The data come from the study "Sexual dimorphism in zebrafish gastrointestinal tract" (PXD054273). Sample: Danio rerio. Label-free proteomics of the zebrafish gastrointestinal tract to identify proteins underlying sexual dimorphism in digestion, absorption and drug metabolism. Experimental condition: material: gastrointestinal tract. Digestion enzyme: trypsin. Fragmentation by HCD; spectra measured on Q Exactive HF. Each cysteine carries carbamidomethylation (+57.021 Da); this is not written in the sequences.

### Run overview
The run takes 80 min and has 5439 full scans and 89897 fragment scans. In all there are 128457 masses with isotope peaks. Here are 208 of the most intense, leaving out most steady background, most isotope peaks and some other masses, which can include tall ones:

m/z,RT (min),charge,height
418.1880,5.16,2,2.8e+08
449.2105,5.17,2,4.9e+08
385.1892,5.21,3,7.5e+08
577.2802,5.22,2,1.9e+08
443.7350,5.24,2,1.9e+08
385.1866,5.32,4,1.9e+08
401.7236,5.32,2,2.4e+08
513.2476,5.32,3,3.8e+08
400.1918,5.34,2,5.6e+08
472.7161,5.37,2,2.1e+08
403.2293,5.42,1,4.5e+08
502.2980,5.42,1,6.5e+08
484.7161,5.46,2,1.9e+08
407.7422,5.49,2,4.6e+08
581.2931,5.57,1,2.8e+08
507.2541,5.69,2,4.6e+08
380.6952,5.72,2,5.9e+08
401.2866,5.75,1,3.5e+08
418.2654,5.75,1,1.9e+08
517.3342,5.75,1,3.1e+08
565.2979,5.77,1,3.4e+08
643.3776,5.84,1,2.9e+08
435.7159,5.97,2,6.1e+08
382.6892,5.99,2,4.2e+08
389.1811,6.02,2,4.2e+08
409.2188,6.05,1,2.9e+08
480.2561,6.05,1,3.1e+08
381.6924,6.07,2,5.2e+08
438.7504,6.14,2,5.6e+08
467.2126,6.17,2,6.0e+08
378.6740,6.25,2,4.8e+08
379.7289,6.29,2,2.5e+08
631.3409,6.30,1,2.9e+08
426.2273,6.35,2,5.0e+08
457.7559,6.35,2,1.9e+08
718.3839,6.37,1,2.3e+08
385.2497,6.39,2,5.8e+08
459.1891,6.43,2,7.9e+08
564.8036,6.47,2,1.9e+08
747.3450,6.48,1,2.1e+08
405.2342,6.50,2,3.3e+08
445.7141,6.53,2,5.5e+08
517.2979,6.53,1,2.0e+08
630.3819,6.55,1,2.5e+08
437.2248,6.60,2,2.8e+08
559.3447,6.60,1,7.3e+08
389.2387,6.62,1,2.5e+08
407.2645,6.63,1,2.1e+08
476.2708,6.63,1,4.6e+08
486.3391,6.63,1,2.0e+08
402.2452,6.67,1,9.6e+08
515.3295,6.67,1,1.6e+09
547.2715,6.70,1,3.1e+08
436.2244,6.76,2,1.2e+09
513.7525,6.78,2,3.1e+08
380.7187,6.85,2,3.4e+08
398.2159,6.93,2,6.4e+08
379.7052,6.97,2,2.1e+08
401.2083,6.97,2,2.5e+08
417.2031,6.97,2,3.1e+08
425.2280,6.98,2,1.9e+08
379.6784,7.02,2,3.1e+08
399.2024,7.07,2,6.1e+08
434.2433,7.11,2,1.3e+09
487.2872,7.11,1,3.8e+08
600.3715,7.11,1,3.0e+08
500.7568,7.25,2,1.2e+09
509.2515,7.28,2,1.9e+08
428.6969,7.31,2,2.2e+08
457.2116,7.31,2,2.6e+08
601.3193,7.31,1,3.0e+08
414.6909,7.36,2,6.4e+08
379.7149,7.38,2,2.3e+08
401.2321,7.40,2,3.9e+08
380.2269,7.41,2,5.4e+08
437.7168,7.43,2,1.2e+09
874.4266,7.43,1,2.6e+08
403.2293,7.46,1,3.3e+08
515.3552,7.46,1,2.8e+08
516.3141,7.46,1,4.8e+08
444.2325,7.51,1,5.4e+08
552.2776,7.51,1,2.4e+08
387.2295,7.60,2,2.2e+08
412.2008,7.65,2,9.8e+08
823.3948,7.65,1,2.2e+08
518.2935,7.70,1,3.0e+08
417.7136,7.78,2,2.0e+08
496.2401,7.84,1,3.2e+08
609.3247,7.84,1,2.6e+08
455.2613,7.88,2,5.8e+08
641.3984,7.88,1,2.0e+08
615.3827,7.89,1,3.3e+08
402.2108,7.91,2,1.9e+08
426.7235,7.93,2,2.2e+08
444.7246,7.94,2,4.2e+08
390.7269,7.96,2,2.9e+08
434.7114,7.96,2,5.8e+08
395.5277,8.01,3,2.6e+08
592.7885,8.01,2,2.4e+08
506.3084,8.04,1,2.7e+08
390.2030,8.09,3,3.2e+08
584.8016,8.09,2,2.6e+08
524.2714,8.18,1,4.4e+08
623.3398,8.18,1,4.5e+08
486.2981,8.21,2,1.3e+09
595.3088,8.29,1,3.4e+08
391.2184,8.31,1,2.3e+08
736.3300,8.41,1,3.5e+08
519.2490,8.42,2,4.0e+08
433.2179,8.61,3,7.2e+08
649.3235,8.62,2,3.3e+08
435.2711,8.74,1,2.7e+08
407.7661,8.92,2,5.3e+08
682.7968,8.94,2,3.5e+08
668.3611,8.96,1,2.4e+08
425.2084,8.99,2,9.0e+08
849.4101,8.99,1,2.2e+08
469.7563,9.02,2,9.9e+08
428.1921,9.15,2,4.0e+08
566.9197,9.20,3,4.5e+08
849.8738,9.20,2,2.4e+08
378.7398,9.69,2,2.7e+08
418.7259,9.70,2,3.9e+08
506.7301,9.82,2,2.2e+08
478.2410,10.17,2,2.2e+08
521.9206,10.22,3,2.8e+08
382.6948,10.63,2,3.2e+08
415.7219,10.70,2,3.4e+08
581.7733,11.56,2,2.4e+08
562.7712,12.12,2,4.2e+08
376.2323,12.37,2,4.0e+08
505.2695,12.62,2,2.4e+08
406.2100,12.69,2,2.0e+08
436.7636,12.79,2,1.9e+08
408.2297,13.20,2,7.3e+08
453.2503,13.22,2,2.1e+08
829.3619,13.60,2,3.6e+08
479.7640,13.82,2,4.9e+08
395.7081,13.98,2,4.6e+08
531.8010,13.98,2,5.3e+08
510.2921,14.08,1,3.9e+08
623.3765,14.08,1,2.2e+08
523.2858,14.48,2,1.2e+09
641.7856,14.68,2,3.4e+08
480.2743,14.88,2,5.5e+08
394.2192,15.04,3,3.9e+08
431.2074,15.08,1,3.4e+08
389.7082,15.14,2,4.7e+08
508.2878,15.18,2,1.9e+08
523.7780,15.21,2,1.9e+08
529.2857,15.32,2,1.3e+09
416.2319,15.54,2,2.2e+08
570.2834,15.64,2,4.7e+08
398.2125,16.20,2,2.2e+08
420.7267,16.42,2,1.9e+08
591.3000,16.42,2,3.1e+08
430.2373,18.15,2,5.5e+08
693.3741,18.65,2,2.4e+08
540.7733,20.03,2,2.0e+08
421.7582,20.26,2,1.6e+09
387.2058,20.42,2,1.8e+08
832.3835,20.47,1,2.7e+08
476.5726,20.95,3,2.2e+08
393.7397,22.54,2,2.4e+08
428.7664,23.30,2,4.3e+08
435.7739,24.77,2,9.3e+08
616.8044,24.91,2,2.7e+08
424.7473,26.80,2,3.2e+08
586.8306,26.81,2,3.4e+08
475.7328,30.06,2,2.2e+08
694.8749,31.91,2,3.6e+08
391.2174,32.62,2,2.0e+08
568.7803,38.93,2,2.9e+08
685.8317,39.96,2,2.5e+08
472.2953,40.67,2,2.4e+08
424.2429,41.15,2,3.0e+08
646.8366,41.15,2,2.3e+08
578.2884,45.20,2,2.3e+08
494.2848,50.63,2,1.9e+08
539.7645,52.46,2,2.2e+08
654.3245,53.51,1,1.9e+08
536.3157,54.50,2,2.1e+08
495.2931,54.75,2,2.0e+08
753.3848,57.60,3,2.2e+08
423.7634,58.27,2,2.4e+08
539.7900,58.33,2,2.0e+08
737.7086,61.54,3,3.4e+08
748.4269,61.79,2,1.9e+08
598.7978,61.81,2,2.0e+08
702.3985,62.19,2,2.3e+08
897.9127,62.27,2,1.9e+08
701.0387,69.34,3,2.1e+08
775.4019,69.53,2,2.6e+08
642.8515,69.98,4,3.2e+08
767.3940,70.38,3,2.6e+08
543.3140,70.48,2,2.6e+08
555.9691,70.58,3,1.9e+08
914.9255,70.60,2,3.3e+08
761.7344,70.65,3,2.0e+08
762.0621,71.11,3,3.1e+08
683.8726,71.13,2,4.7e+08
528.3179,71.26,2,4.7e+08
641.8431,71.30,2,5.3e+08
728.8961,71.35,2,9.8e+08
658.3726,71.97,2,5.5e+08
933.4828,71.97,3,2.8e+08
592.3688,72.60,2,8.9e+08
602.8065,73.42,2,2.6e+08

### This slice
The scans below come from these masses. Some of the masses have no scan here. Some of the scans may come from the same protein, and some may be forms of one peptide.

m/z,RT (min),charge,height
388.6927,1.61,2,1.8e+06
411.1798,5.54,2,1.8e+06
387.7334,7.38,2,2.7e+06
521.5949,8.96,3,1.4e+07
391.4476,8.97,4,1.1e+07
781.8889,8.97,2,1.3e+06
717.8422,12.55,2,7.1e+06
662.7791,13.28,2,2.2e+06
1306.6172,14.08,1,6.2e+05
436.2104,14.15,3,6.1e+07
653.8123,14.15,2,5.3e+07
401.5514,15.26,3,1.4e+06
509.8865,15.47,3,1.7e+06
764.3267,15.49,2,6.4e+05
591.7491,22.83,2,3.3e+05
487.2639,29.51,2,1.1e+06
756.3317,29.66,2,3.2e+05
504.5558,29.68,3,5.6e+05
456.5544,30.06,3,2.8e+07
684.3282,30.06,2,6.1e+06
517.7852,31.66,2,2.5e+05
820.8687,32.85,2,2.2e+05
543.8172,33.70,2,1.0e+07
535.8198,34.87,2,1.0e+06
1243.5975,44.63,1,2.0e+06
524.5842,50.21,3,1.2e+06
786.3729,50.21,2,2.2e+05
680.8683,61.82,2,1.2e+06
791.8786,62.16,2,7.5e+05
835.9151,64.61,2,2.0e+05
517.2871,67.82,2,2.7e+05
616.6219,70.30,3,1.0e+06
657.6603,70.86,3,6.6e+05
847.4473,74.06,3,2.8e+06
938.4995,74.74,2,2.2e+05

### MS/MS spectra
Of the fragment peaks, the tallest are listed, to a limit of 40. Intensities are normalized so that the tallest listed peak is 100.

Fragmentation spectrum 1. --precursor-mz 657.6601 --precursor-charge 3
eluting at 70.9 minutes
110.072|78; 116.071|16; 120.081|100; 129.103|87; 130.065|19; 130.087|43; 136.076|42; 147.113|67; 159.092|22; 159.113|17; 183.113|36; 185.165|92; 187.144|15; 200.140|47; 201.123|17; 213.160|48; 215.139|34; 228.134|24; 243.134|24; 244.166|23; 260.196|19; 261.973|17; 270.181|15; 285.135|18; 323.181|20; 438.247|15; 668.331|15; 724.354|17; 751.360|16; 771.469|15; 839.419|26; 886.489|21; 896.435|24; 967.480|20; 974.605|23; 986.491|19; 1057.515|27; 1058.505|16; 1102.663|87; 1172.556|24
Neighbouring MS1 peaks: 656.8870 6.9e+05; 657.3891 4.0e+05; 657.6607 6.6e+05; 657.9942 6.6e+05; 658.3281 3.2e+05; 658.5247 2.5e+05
Proposed peptide: VAGINACGRGTFSEVSAFK
ID confidence: 0.40
Also possible: something unlisted (prob. 0.60)
Marked peaks: 120.081 (Imm-F), 129.103 (y1-H2O), 130.087 (y1-NH3), 147.113 (y1), 183.113 (y3++), 200.140 (a3), 228.134 (b3), 751.360 (b15-H2O++), 1057.515 (b11)

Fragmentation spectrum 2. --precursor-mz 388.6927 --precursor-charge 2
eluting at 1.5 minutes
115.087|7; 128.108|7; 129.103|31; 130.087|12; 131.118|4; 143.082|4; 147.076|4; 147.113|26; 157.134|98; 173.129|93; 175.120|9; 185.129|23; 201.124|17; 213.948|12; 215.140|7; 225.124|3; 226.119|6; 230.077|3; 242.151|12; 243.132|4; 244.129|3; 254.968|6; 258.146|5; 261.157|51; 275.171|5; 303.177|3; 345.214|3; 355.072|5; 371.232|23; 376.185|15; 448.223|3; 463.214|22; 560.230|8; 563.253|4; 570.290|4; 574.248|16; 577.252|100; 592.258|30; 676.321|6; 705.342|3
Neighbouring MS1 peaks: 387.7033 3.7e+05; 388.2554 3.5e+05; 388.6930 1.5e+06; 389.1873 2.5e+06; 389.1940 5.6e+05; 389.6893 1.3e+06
Proposed peptide: not identified

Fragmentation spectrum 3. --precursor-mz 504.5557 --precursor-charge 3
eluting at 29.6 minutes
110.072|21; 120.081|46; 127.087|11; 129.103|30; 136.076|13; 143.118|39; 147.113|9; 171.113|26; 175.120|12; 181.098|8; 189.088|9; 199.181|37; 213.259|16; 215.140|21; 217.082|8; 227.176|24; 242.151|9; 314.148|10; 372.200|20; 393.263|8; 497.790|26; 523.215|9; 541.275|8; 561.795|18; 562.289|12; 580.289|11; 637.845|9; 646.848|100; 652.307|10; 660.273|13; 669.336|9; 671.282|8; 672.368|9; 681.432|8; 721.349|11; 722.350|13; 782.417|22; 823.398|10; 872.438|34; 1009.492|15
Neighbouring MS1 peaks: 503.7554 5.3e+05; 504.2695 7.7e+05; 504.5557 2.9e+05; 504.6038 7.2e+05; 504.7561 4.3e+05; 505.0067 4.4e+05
Proposed peptide: AVFNEYQHMCGR
ID confidence: 0.90
Also possible: -
Marked peaks: 110.072 (Imm-H), 120.081 (Imm-F), 136.076 (Imm-Y), 143.118 (a2), 171.113 (b2), 175.120 (y1), 523.215 (y4), 660.273 (y5), 671.282 (y10++)

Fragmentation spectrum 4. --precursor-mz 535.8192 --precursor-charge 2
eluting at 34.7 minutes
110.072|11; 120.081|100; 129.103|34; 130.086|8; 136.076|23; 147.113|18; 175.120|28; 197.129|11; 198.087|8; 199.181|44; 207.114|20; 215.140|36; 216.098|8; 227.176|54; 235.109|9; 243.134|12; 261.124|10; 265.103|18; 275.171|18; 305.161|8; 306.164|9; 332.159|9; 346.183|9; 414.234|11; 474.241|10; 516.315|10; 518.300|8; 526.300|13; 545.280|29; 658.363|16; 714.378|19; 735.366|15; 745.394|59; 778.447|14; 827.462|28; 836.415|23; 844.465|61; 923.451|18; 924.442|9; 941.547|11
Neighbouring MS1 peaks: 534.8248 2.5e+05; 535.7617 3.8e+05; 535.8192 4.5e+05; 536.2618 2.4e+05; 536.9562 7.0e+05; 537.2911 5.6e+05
Proposed peptide: LLVSLAQGNR
ID confidence: 0.99
Also possible: -
Marked peaks: 175.120 (y1), 199.181 (a2), 227.176 (b2), 346.183 (y3), 474.241 (y4), 545.280 (y5), 658.363 (y6), 745.394 (y7), 844.465 (y8)

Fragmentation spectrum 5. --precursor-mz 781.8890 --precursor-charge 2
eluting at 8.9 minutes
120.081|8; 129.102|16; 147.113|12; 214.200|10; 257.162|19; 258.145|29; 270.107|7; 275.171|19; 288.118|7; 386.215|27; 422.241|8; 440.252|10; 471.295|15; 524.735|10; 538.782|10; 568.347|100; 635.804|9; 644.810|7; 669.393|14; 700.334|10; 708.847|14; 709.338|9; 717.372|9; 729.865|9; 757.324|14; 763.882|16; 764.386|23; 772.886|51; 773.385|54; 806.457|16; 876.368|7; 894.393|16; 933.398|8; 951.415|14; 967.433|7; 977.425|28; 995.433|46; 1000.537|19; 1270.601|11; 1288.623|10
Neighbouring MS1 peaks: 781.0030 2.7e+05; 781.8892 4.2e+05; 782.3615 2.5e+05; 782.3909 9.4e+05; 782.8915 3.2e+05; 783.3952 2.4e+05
Proposed peptide: EGTFQGHHTPPVQK
ID confidence: 0.99
Also possible: -
Marked peaks: 120.081 (Imm-F), 129.102 (y1-H2O), 147.113 (y1), 257.162 (y2-H2O), 258.145 (y2-NH3), 270.107 (b3-H2O), 275.171 (y2), 288.118 (b3), 422.241 (int(PPVQ)), 471.295 (y4), 568.347 (y5), 635.804 (b12-H2O++), 644.810 (b12++), 669.393 (y6), 700.334 (b13-NH3++), 708.847 (b13++), 717.372 (y13++), 757.324 (b7), 772.886 (precursor-H2O++), 773.385 (precursor-NH3++), 806.457 (y7), 876.368 (b8-H2O), 894.393 (b8), 977.425 (b9-H2O), 995.433 (b9), 1000.537 (y9), 1270.601 (b12-H2O), 1288.623 (b12)

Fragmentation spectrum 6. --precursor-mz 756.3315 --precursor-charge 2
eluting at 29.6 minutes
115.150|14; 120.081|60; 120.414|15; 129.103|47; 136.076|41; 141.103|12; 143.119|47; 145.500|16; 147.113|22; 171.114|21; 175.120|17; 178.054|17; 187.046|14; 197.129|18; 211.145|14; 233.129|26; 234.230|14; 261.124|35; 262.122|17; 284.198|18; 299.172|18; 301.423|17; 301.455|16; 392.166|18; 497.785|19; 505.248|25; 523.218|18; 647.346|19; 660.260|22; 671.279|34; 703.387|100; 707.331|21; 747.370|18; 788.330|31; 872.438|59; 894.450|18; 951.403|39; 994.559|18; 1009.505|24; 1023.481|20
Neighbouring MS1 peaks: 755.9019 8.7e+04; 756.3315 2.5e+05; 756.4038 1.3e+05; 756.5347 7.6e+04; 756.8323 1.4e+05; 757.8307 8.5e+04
Same neutral mass as scan 3, at another charge and at about the same time. Shared peaks include scan 3's b2, y1, y4, y5 and y10++.
Proposed peptide: AVFNEYQHMCGR
ID confidence: 0.99
Also possible: -
Marked peaks: 120.081 (Imm-F), 136.076 (Imm-Y), 143.119 (a2), 171.114 (b2), 175.120 (y1), 392.166 (y3), 523.218 (y4), 660.260 (y5), 671.279 (y10++), 788.330 (y6), 951.403 (y7)

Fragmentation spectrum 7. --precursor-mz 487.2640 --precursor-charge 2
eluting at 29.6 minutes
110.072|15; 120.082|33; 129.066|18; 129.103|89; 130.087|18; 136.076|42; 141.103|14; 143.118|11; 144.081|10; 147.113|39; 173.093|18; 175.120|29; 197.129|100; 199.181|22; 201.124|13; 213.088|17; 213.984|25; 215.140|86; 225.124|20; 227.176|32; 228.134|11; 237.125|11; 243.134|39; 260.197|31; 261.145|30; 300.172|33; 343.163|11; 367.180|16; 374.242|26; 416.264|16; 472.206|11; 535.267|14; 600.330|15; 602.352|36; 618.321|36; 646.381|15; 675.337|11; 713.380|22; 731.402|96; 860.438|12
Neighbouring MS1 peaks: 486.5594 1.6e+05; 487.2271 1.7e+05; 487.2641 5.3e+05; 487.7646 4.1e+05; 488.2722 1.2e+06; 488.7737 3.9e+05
Proposed peptide: EIEDLNIK
ID confidence: 0.85
Also possible: something unlisted (prob. 0.15)
Marked peaks: 129.103 (y1-H2O), 130.087 (y1-NH3), 147.113 (y1), 215.140 (a2), 225.124 (b2-H2O), 243.134 (b2), 260.197 (y2), 343.163 (int(DLN)), 374.242 (y3), 472.206 (int(EDLN)), 602.352 (y5), 713.380 (y6-H2O), 731.402 (y6)

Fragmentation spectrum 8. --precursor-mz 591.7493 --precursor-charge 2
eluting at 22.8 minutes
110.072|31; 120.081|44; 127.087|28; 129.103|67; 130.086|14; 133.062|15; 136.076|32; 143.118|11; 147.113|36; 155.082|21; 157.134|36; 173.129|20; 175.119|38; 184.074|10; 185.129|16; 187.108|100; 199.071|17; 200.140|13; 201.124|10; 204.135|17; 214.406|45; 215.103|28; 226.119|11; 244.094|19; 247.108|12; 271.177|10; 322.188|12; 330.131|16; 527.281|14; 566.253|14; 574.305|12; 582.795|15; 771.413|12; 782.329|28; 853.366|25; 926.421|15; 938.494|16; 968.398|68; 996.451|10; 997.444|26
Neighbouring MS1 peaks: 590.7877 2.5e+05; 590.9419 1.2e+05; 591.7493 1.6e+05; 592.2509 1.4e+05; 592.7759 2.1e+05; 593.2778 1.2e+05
Proposed peptide: DVDATDDEFR
ID confidence: 0.99
Also possible: -
Marked peaks: 120.081 (Imm-F), 175.119 (y1), 187.108 (a2), 215.103 (b2), 322.188 (y2), 330.131 (b3), 566.253 (y4), 782.329 (y6), 853.366 (y7), 968.398 (y8)

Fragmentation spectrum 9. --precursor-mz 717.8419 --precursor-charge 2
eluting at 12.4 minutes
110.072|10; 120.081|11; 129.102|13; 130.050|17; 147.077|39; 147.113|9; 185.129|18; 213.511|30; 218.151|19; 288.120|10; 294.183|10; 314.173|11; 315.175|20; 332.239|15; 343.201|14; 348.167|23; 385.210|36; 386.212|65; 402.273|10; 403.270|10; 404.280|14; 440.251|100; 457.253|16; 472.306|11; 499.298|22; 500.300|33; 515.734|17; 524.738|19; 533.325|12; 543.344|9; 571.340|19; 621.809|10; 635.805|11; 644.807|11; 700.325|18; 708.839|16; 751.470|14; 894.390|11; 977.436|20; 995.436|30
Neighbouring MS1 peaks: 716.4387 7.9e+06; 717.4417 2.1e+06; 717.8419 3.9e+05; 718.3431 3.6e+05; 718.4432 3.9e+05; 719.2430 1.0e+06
Relative to scan 5, the neutral mass is about 128.09 Da lighter. Recurring here: that scan's b3, b8, b9 and b12++. Moved by the same mass: scan 5's y2 to 147.077 (y1 here), y4 to 343.201 (y3 here), y5 to 440.251 (y4 here).
Proposed peptide: EGTFQGHHTPPVQ
ID confidence: 0.70
Also possible: something unlisted (prob. 0.30)
Marked peaks: 110.072 (Imm-H), 120.081 (Imm-F), 130.050 (y1-NH3), 147.077 (y1), 288.120 (b3), 294.183 (int(PPV)), 343.201 (y3), 440.251 (y4), 635.805 (b12-H2O++), 644.807 (b12++), 708.839 (precursor-H2O++), 894.390 (b8), 977.436 (b9-H2O), 995.436 (b9)

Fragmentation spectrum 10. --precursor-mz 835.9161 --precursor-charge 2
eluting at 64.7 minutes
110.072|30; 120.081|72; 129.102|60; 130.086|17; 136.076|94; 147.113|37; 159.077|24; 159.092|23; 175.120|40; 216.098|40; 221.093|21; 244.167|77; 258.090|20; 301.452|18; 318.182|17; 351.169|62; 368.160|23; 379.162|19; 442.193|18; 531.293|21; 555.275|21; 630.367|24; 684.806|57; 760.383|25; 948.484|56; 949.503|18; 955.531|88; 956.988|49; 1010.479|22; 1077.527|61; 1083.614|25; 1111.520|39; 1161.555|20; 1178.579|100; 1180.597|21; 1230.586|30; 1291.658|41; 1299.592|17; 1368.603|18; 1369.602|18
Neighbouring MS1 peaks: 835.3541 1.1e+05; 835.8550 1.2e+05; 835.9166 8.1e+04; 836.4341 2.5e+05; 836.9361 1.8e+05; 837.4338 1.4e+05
Proposed peptide: TGGYLTENGFVNLER with an M+1 precursor
ID confidence: 0.99
Also possible: -
Marked peaks: 120.081 (Imm-F), 136.076 (Imm-Y), 159.077 (b2), 175.120 (y1), 216.098 (b3), 221.093 (int(GY)), 351.169 (a4), 379.162 (b4), 531.293 (y4), 630.367 (y5), 948.484 (y8), 1077.527 (y9), 1161.555 (y10-NH3), 1178.579 (y10), 1291.658 (y11)

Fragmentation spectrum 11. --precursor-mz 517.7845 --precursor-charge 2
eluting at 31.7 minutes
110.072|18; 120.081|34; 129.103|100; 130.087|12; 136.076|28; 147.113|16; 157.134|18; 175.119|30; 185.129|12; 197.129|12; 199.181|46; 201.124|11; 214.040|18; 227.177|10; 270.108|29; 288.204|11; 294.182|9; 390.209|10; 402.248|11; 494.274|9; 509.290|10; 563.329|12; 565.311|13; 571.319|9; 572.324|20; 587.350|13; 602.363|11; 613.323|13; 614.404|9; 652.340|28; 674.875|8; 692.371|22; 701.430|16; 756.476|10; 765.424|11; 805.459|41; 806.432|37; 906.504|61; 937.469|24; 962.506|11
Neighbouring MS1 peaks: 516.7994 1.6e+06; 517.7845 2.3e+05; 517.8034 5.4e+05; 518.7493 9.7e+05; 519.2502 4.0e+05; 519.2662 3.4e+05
Proposed peptide: YDAALVGAVR
ID confidence: 0.90
Also possible: -
Marked peaks: 136.076 (Imm-Y), 175.119 (y1), 402.248 (y4), 614.404 (y6), 756.476 (y8)

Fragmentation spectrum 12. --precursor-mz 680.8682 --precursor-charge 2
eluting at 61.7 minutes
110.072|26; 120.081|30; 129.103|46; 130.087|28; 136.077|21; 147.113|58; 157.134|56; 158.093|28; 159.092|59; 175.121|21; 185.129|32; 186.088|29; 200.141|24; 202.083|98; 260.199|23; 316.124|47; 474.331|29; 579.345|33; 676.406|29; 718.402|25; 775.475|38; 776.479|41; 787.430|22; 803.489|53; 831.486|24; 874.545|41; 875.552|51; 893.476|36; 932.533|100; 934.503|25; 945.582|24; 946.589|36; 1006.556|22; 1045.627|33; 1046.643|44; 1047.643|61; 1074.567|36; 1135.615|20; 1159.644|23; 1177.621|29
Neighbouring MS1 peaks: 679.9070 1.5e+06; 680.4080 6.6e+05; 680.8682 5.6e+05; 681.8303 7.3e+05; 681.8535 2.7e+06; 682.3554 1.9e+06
Proposed peptide: SNNLEDTITLIK
ID confidence: 0.99
Also possible: -
Marked peaks: 129.103 (y1-H2O), 130.087 (y1-NH3), 147.113 (y1), 202.083 (b2), 260.199 (y2), 316.124 (b3), 474.331 (y4), 803.489 (y7), 932.533 (y8), 1045.627 (y9)

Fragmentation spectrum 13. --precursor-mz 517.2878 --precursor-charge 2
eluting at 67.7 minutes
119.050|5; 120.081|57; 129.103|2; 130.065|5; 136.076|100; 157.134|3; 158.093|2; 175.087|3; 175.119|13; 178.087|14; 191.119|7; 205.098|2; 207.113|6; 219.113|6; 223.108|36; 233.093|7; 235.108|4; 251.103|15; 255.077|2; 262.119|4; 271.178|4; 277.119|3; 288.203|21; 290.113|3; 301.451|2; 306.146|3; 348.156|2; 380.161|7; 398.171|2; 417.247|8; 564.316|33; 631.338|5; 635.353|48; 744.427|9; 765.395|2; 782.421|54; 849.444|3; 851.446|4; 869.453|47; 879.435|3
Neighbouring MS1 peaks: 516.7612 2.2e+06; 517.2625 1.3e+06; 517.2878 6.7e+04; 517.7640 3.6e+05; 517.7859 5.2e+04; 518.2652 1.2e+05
Proposed peptide: ALDIDFAIR
ID confidence: 0.70
Also possible: something unlisted (prob. 0.30)
Marked peaks: 120.081 (Imm-F), 157.134 (a2), 158.093 (y1-NH3), 175.119 (y1), 271.178 (y2-NH3), 288.203 (y2), 849.444 (y7)
Probably mixed in: YSFAFELR (2+, m/z 516.76): 251.103 (b2), 398.171 (b3), 417.247 (y3), 564.316 (y4), 635.353 (y5), 782.421 (y6), 869.453 (y7)

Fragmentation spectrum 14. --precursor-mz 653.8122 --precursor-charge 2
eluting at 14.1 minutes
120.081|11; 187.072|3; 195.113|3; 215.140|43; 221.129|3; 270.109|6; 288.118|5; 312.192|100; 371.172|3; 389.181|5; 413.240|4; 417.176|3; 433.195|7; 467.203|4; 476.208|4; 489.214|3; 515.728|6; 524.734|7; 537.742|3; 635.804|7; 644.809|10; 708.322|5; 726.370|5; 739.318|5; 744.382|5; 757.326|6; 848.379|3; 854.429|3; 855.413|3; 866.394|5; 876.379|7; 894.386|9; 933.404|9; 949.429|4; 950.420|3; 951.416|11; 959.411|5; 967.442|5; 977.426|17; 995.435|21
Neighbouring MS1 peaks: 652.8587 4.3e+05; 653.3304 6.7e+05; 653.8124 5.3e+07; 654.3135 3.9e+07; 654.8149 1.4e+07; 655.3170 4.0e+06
Relative to scan 5, the neutral mass is about 256.15 Da lighter. The peaks in common include that scan's b3, b7, b8 and b9. Shifted by that mass: that scan's y4 to 215.140 (y2 here), y5 to 312.192 (y3 here), y6 to 413.240 (y4 here), y9 to 744.382 (y7 here).
Proposed peptide: EGTFQGHHTPPV
ID confidence: 0.99
Also possible: -
Marked peaks: 120.081 (Imm-F), 187.072 (b2), 195.113 (int(PP)), 215.140 (y2), 270.109 (b3-H2O), 288.118 (b3), 312.192 (y3), 413.240 (y4), 417.176 (b4-H2O), 433.195 (int(GHHT)), 489.214 (b9-H2O++), 537.742 (b10-H2O++), 644.809 (precursor-H2O++), 726.370 (y7-H2O), 739.318 (b7-H2O), 744.382 (y7), 757.326 (b7), 854.429 (y8-H2O), 855.413 (y8-NH3), 866.394 (a8), 876.379 (b8-H2O), 894.386 (b8), 967.442 (a9), 977.426 (b9-H2O), 995.435 (b9)

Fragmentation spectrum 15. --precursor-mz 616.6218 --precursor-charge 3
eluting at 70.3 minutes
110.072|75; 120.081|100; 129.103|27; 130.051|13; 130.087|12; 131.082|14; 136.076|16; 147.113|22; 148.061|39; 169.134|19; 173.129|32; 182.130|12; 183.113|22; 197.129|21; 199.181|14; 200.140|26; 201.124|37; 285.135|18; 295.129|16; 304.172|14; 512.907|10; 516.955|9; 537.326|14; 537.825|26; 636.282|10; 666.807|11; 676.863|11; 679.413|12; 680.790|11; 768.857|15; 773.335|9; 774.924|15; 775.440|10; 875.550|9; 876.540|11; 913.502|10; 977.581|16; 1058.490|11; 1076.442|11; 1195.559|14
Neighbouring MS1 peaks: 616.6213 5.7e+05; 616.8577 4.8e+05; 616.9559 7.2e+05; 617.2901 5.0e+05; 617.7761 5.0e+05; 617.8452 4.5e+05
Proposed peptide: QVLFHFTSDHHFGFE
ID confidence: 0.90
Also possible: -
Marked peaks: 110.072 (Imm-H), 120.081 (Imm-F), 130.051 (y1-H2O), 148.061 (y1), 200.140 (a2), 285.135 (int(FH)), 295.129 (y2), 304.172 (b5-H2O++), 636.282 (y5), 666.807 (b11-NH3++), 680.790 (y11++), 768.857 (b13-NH3++), 773.335 (y6), 1058.490 (b9-NH3), 1076.442 (y9), 1195.559 (b10-NH3)

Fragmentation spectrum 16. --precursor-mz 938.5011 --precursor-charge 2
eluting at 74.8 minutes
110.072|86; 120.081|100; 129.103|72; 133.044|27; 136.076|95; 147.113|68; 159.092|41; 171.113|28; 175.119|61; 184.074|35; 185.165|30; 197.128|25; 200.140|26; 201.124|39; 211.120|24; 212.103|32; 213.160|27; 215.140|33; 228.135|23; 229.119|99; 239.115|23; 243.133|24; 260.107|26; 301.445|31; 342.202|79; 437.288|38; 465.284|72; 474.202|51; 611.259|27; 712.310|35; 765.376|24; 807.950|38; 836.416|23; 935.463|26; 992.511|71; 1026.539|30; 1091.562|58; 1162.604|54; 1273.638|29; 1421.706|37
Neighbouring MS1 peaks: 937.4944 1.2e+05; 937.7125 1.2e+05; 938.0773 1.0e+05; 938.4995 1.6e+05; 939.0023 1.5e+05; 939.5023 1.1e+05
Proposed peptide: VELIMQAVGVAEDNIFK
ID confidence: 0.99
Also possible: -
Marked peaks: 120.081 (Imm-F), 129.103 (y1-H2O), 147.113 (y1), 201.124 (a2), 228.135 (int(AVG)), 229.119 (b2), 342.202 (b3), 765.376 (y6), 836.416 (y7), 992.511 (y9), 1091.562 (y10), 1162.604 (y11), 1273.638 (y12-NH3), 1421.706 (y13)

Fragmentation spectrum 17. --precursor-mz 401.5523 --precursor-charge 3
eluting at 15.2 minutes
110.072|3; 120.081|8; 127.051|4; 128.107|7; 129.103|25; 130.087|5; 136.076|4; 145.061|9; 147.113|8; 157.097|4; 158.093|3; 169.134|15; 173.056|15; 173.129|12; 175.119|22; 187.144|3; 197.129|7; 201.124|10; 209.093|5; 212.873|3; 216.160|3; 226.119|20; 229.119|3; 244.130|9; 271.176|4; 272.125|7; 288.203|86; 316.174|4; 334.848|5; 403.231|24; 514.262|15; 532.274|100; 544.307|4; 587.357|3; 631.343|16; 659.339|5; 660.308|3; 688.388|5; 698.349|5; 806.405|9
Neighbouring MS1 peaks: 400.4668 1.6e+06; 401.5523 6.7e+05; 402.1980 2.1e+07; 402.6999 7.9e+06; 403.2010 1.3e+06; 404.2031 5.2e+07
Proposed peptide: no confident match

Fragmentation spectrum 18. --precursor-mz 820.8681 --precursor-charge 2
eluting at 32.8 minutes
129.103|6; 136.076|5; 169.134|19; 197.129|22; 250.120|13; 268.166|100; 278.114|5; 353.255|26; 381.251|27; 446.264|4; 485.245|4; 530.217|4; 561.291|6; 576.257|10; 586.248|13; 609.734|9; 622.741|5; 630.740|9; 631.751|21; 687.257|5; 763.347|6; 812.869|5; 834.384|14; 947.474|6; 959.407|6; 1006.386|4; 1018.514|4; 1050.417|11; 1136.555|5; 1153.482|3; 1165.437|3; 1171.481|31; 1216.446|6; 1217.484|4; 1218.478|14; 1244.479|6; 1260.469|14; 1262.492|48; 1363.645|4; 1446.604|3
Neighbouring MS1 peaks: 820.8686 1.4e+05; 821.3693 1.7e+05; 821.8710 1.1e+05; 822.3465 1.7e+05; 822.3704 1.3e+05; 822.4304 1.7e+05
Proposed peptide: NYTDEAIASDN(deam)DAIK
ID confidence: 0.90
Also possible: -
Marked peaks: 129.103 (y1-H2O), 136.076 (Imm-Y), 250.120 (a2), 278.114 (b2), 446.264 (y4), 561.291 (y5), 763.347 (y7), 834.384 (y8), 947.474 (y9), 1018.514 (y10), 1363.645 (y13)

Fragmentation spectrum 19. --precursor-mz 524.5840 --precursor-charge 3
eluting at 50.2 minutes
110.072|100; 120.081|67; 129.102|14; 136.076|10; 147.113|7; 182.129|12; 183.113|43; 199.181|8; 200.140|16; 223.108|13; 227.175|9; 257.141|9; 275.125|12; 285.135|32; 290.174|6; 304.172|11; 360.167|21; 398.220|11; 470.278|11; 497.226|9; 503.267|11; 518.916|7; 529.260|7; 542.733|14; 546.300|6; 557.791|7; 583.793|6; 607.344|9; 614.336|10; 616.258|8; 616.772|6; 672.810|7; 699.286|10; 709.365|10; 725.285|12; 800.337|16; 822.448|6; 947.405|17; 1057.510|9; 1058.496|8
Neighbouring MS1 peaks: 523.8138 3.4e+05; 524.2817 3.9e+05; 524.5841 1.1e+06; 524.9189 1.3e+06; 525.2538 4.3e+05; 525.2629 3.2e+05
Relative to scan 15, the neutral mass is about 276.11 Da lighter. Moved by the same mass, divided by the ion's charge: scan 15's y5 to 360.167 (y3 here), y6 to 497.226 (y4 here), y9 to 800.337 (y7 here), y11++ to 542.733 (y9++ here).
Proposed peptide: QVLFHFTSDHHFG
ID confidence: 0.99
Also possible: -
Marked peaks: 110.072 (Imm-H), 120.081 (Imm-F), 200.140 (a2), 223.108 (y2), 257.141 (int(FH-CO)), 275.125 (int(HH)), 285.135 (int(FH)), 304.172 (b5-H2O++), 360.167 (y3), 398.220 (int(LFH)), 470.278 (b4-H2O), 497.226 (y4), 529.260 (b9-H2O++), 542.733 (y9++), 672.810 (y11++), 699.286 (y6), 800.337 (y7), 947.405 (y8), 1057.510 (b9-H2O), 1058.496 (b9-NH3)

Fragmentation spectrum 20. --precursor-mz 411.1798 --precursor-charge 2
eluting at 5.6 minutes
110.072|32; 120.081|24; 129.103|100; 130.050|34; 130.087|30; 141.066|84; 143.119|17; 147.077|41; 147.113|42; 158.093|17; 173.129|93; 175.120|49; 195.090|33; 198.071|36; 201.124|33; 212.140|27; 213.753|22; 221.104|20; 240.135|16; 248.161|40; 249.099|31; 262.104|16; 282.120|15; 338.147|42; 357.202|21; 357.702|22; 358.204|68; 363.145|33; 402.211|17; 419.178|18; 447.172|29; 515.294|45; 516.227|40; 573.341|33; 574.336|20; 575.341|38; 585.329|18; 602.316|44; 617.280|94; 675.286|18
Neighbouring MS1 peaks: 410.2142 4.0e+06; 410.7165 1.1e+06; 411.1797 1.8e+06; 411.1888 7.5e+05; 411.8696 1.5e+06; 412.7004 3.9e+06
Proposed peptide: GHDHLDQ
ID confidence: 0.95
Also possible: -
Marked peaks: 110.072 (Imm-H), 130.050 (y1-NH3), 147.077 (y1), 195.090 (b2), 262.104 (y2), 282.120 (a3), 338.147 (b6++), 419.178 (a4), 447.172 (b4), 675.286 (b6)

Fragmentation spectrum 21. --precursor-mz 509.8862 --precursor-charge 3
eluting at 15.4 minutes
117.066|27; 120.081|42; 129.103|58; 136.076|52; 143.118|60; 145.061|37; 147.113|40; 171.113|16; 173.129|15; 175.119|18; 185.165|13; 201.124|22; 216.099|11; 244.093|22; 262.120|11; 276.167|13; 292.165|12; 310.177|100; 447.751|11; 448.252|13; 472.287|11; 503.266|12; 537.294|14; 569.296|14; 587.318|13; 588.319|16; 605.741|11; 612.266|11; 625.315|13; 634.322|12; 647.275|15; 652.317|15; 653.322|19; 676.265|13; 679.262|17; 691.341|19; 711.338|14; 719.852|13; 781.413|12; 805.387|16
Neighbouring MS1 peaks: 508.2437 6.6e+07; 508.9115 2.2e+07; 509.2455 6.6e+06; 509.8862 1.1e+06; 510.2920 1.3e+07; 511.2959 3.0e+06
Compared with scan 3, the neutral mass is about 15.99 Da heavier. Recurring here: scan 3's b2 and y1. Shifted by that mass: that scan's y5 to 676.265.
Proposed peptide: AVFNEYQHM(ox)CGR
ID confidence: 0.90
Also possible: -
Marked peaks: 120.081 (Imm-F), 136.076 (Imm-Y), 143.118 (a2), 171.113 (b2), 175.119 (y1), 605.741 (y9++), 612.266 (y5-CH4SO), 676.265 (y5)

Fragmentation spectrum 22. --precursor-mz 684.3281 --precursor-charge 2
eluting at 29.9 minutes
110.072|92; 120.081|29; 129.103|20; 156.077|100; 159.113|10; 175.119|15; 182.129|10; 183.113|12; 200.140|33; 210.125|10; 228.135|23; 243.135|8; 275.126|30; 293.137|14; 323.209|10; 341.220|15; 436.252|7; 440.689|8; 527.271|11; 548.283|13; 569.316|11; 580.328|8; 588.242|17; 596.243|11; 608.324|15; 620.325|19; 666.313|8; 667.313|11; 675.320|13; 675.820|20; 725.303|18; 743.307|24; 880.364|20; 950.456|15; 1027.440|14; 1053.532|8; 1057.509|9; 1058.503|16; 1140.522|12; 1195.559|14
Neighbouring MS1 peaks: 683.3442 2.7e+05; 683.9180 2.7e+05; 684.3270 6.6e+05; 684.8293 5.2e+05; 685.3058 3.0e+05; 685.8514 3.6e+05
Relative to scan 19, this peptide measures about 204.09 Da lighter. Shifted by that mass, divided by the ion's charge: that scan's y3 to 156.077 (y1 here), y4 to 293.137 (y2 here), y7 to 596.243 (y5 here), y8 to 743.307 (y6 here), y9++ to 440.689 (y7++ here).
Proposed peptide: QVLFHFTSDHH
ID confidence: 0.99
Also possible: -
Marked peaks: 110.072 (Imm-H), 120.081 (Imm-F), 156.077 (y1), 200.140 (a2), 210.125 (b2-H2O), 228.135 (b2), 275.126 (y2-H2O), 293.137 (y2), 323.209 (b3-H2O), 341.220 (b3), 440.689 (y7++), 596.243 (y5), 608.324 (b5-NH3), 675.320 (precursor-H2O++), 675.820 (precursor-NH3++), 725.303 (y6-H2O), 743.307 (y6), 880.364 (y7), 1027.440 (y8), 1057.509 (b9-H2O), 1058.503 (b9-NH3), 1140.522 (y9), 1195.559 (b10-NH3)

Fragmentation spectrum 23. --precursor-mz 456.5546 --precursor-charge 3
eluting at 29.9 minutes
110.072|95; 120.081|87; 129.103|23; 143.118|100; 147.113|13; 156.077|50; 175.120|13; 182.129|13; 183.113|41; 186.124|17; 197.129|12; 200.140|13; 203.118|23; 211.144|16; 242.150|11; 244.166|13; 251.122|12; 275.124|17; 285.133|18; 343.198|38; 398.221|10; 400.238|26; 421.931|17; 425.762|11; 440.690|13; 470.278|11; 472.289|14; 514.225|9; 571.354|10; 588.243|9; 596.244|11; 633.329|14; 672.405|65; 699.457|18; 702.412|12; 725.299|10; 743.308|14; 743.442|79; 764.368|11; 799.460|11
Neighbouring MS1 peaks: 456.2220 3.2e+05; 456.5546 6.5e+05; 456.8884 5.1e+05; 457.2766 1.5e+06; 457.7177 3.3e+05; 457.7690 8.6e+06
Same neutral mass as scan 22, in a different charge state and at about the same time. Shared peaks include that scan's y1, y5, y6 and y7++.
Proposed peptide: QVLFHFTSDHH
ID confidence: 0.95
Also possible: -
Marked peaks: 110.072 (Imm-H), 120.081 (Imm-F), 156.077 (y1), 200.140 (a2), 275.124 (y2-H2O), 398.221 (int(LFH)), 440.690 (y7++), 470.278 (b4-H2O), 514.225 (y8++), 596.244 (y5), 725.299 (y6-H2O), 743.308 (y6)

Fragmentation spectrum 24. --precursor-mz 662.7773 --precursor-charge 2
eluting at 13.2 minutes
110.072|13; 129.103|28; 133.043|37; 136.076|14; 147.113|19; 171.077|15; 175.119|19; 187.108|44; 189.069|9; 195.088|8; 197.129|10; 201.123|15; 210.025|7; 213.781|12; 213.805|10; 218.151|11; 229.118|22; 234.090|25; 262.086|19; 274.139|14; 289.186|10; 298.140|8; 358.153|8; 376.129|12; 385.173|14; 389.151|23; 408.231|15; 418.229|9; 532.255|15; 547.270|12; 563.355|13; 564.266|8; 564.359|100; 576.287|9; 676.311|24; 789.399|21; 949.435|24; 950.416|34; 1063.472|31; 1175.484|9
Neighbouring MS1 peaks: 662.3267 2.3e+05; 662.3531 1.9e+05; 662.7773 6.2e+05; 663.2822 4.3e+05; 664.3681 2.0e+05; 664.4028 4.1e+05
Proposed peptide: CTNCIEEEAAK
ID confidence: 0.99
Also possible: -
Marked peaks: 129.103 (y1-H2O), 133.043 (a1), 147.113 (y1), 201.123 (y2-NH3), 218.151 (y2), 234.090 (a2), 262.086 (b2), 274.139 (y5++), 289.186 (y3), 376.129 (b3), 418.229 (y4), 547.270 (y5), 676.311 (y6), 789.399 (y7), 949.435 (y8), 1063.472 (y9)

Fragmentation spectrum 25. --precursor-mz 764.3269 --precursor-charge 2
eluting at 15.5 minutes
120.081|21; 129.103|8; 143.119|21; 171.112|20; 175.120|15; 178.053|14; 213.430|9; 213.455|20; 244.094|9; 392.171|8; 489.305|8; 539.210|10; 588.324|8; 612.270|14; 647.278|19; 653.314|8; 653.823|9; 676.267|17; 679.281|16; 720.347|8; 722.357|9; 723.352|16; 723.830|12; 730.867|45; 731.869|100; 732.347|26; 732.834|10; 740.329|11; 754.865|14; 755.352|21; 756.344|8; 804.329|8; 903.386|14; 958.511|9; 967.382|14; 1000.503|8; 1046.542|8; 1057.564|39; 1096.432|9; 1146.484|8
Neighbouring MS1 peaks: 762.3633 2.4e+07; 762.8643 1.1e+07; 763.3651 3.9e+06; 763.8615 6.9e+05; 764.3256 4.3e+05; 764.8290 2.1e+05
The same neutral mass as scan 21, in a different charge state and at about the same time. Recurring here: scan 21's b2, y1 and y5.
Proposed peptide: AVFNEYQHM(ox)CGR
ID confidence: 0.99
Also possible: -
Marked peaks: 120.081 (Imm-F), 143.119 (a2), 171.112 (b2), 175.120 (y1), 392.171 (y3), 539.210 (y4), 612.270 (y5-CH4SO), 647.278 (y10-CH4SO++), 676.267 (y5), 679.281 (y10++), 740.329 (y6-CH4SO), 804.329 (y6), 903.386 (y7-CH4SO), 967.382 (y7), 1096.432 (y8), 1146.484 (y9-CH4SO)

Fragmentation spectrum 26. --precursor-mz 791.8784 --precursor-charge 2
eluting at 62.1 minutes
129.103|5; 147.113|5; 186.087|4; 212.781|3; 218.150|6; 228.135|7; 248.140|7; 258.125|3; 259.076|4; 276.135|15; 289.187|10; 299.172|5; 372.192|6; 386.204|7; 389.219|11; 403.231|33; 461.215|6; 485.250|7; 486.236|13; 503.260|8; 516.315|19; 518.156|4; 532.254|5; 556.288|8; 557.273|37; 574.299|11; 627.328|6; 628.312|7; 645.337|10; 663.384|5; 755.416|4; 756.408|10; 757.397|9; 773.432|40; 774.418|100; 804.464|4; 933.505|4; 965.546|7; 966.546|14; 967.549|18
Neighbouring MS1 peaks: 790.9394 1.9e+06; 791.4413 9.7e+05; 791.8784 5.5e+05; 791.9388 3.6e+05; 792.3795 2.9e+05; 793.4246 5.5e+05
Proposed peptide: EM(ox)SGDLESGMLAVVK with an M+1 precursor
ID confidence: 0.60
Also possible: something unlisted (prob. 0.40)
Marked peaks: 129.103 (y1-H2O), 147.113 (y1), 259.076 (b2-H2O), 518.156 (b5-H2O), 804.464 (y8), 933.505 (y9)

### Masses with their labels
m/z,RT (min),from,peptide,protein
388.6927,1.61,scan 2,not assigned,-
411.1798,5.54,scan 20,GHDHLDQ,mapk12
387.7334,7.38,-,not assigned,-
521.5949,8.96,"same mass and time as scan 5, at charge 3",EGTFQGHHTPPVQK,mt-co3
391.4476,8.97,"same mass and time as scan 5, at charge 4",EGTFQGHHTPPVQK,mt-co3
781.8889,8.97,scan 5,EGTFQGHHTPPVQK,mt-co3
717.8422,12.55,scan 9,EGTFQGHHTPPVQ (uncertain),"mt-co3, if the peptide is right"
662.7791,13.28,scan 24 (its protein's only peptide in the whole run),CTNCIEEEAAK,cldn3d (rests on one peptide)
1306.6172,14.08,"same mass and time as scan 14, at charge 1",EGTFQGHHTPPV,mt-co3
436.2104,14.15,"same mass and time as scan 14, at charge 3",EGTFQGHHTPPV,mt-co3
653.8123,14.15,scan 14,EGTFQGHHTPPV,mt-co3
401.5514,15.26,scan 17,not assigned,-
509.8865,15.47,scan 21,AVFNEYQHM(ox)CGR,anxa11a
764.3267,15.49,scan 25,AVFNEYQHM(ox)CGR,anxa11a
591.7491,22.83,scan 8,DVDATDDEFR,xrn2
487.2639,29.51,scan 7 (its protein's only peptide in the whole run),EIEDLNIK,tnni2a.1 (rests on one peptide)
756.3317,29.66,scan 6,AVFNEYQHMCGR,anxa11a
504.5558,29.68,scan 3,AVFNEYQHMCGR,anxa11a
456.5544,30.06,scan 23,QVLFHFTSDHH,mt-co3
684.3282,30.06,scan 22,QVLFHFTSDHH,mt-co3
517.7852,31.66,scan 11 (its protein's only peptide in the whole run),YDAALVGAVR,slc2a6 (rests on one peptide)
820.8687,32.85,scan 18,NYTDEAIASDN(deam)DAIK,psma8
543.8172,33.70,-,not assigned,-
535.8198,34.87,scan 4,LLVSLAQGNR,anxa11a
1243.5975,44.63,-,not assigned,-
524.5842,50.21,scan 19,QVLFHFTSDHHFG,mt-co3
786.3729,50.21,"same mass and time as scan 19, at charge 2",QVLFHFTSDHHFG,mt-co3
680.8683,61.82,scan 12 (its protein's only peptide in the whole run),SNNLEDTITLIK,prmt3 (rests on one peptide)
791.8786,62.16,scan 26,EM(ox)SGDLESGMLAVVK with an M+1 precursor (uncertain),"anxa11a, if the peptide is right"
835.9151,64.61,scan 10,TGGYLTENGFVNLER with an M+1 precursor,xrn2
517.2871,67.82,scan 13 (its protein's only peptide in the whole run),ALDIDFAIR (uncertain),"rbp2b, if the peptide is right (rests on one peptide)"
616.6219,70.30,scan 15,QVLFHFTSDHHFGFE,mt-co3
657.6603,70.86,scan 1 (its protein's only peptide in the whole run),VAGINACGRGTFSEVSAFK (only a guess),"hcfc1b, if the peptide is right (rests on one peptide)"
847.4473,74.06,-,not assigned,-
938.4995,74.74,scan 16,VELIMQAVGVAEDNIFK,xrn2

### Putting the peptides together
- Scans 3, 4, 6, 21 and 25: 2 peptides of Annexin (anxa11a, B8A4V2). These scans cover residues 358-367 and 414-425 of its 526 residues. Scan 26 may belong here too.
- Scans 5, 14, 15, 19, 22 and 23: 5 peptides of Cytochrome c oxidase subunit 3 (mt-co3, Q9MIY4). These scans cover residues 64-77 and 222-236 of its 261 residues. Scan 9 may belong here too.
- Scans 8, 10 and 16: 3 peptides of 5'-3' exoribonuclease (xrn2, A0A0R4ISJ3). These scans cover residues 374-405 and 534-543 of its 952 residues.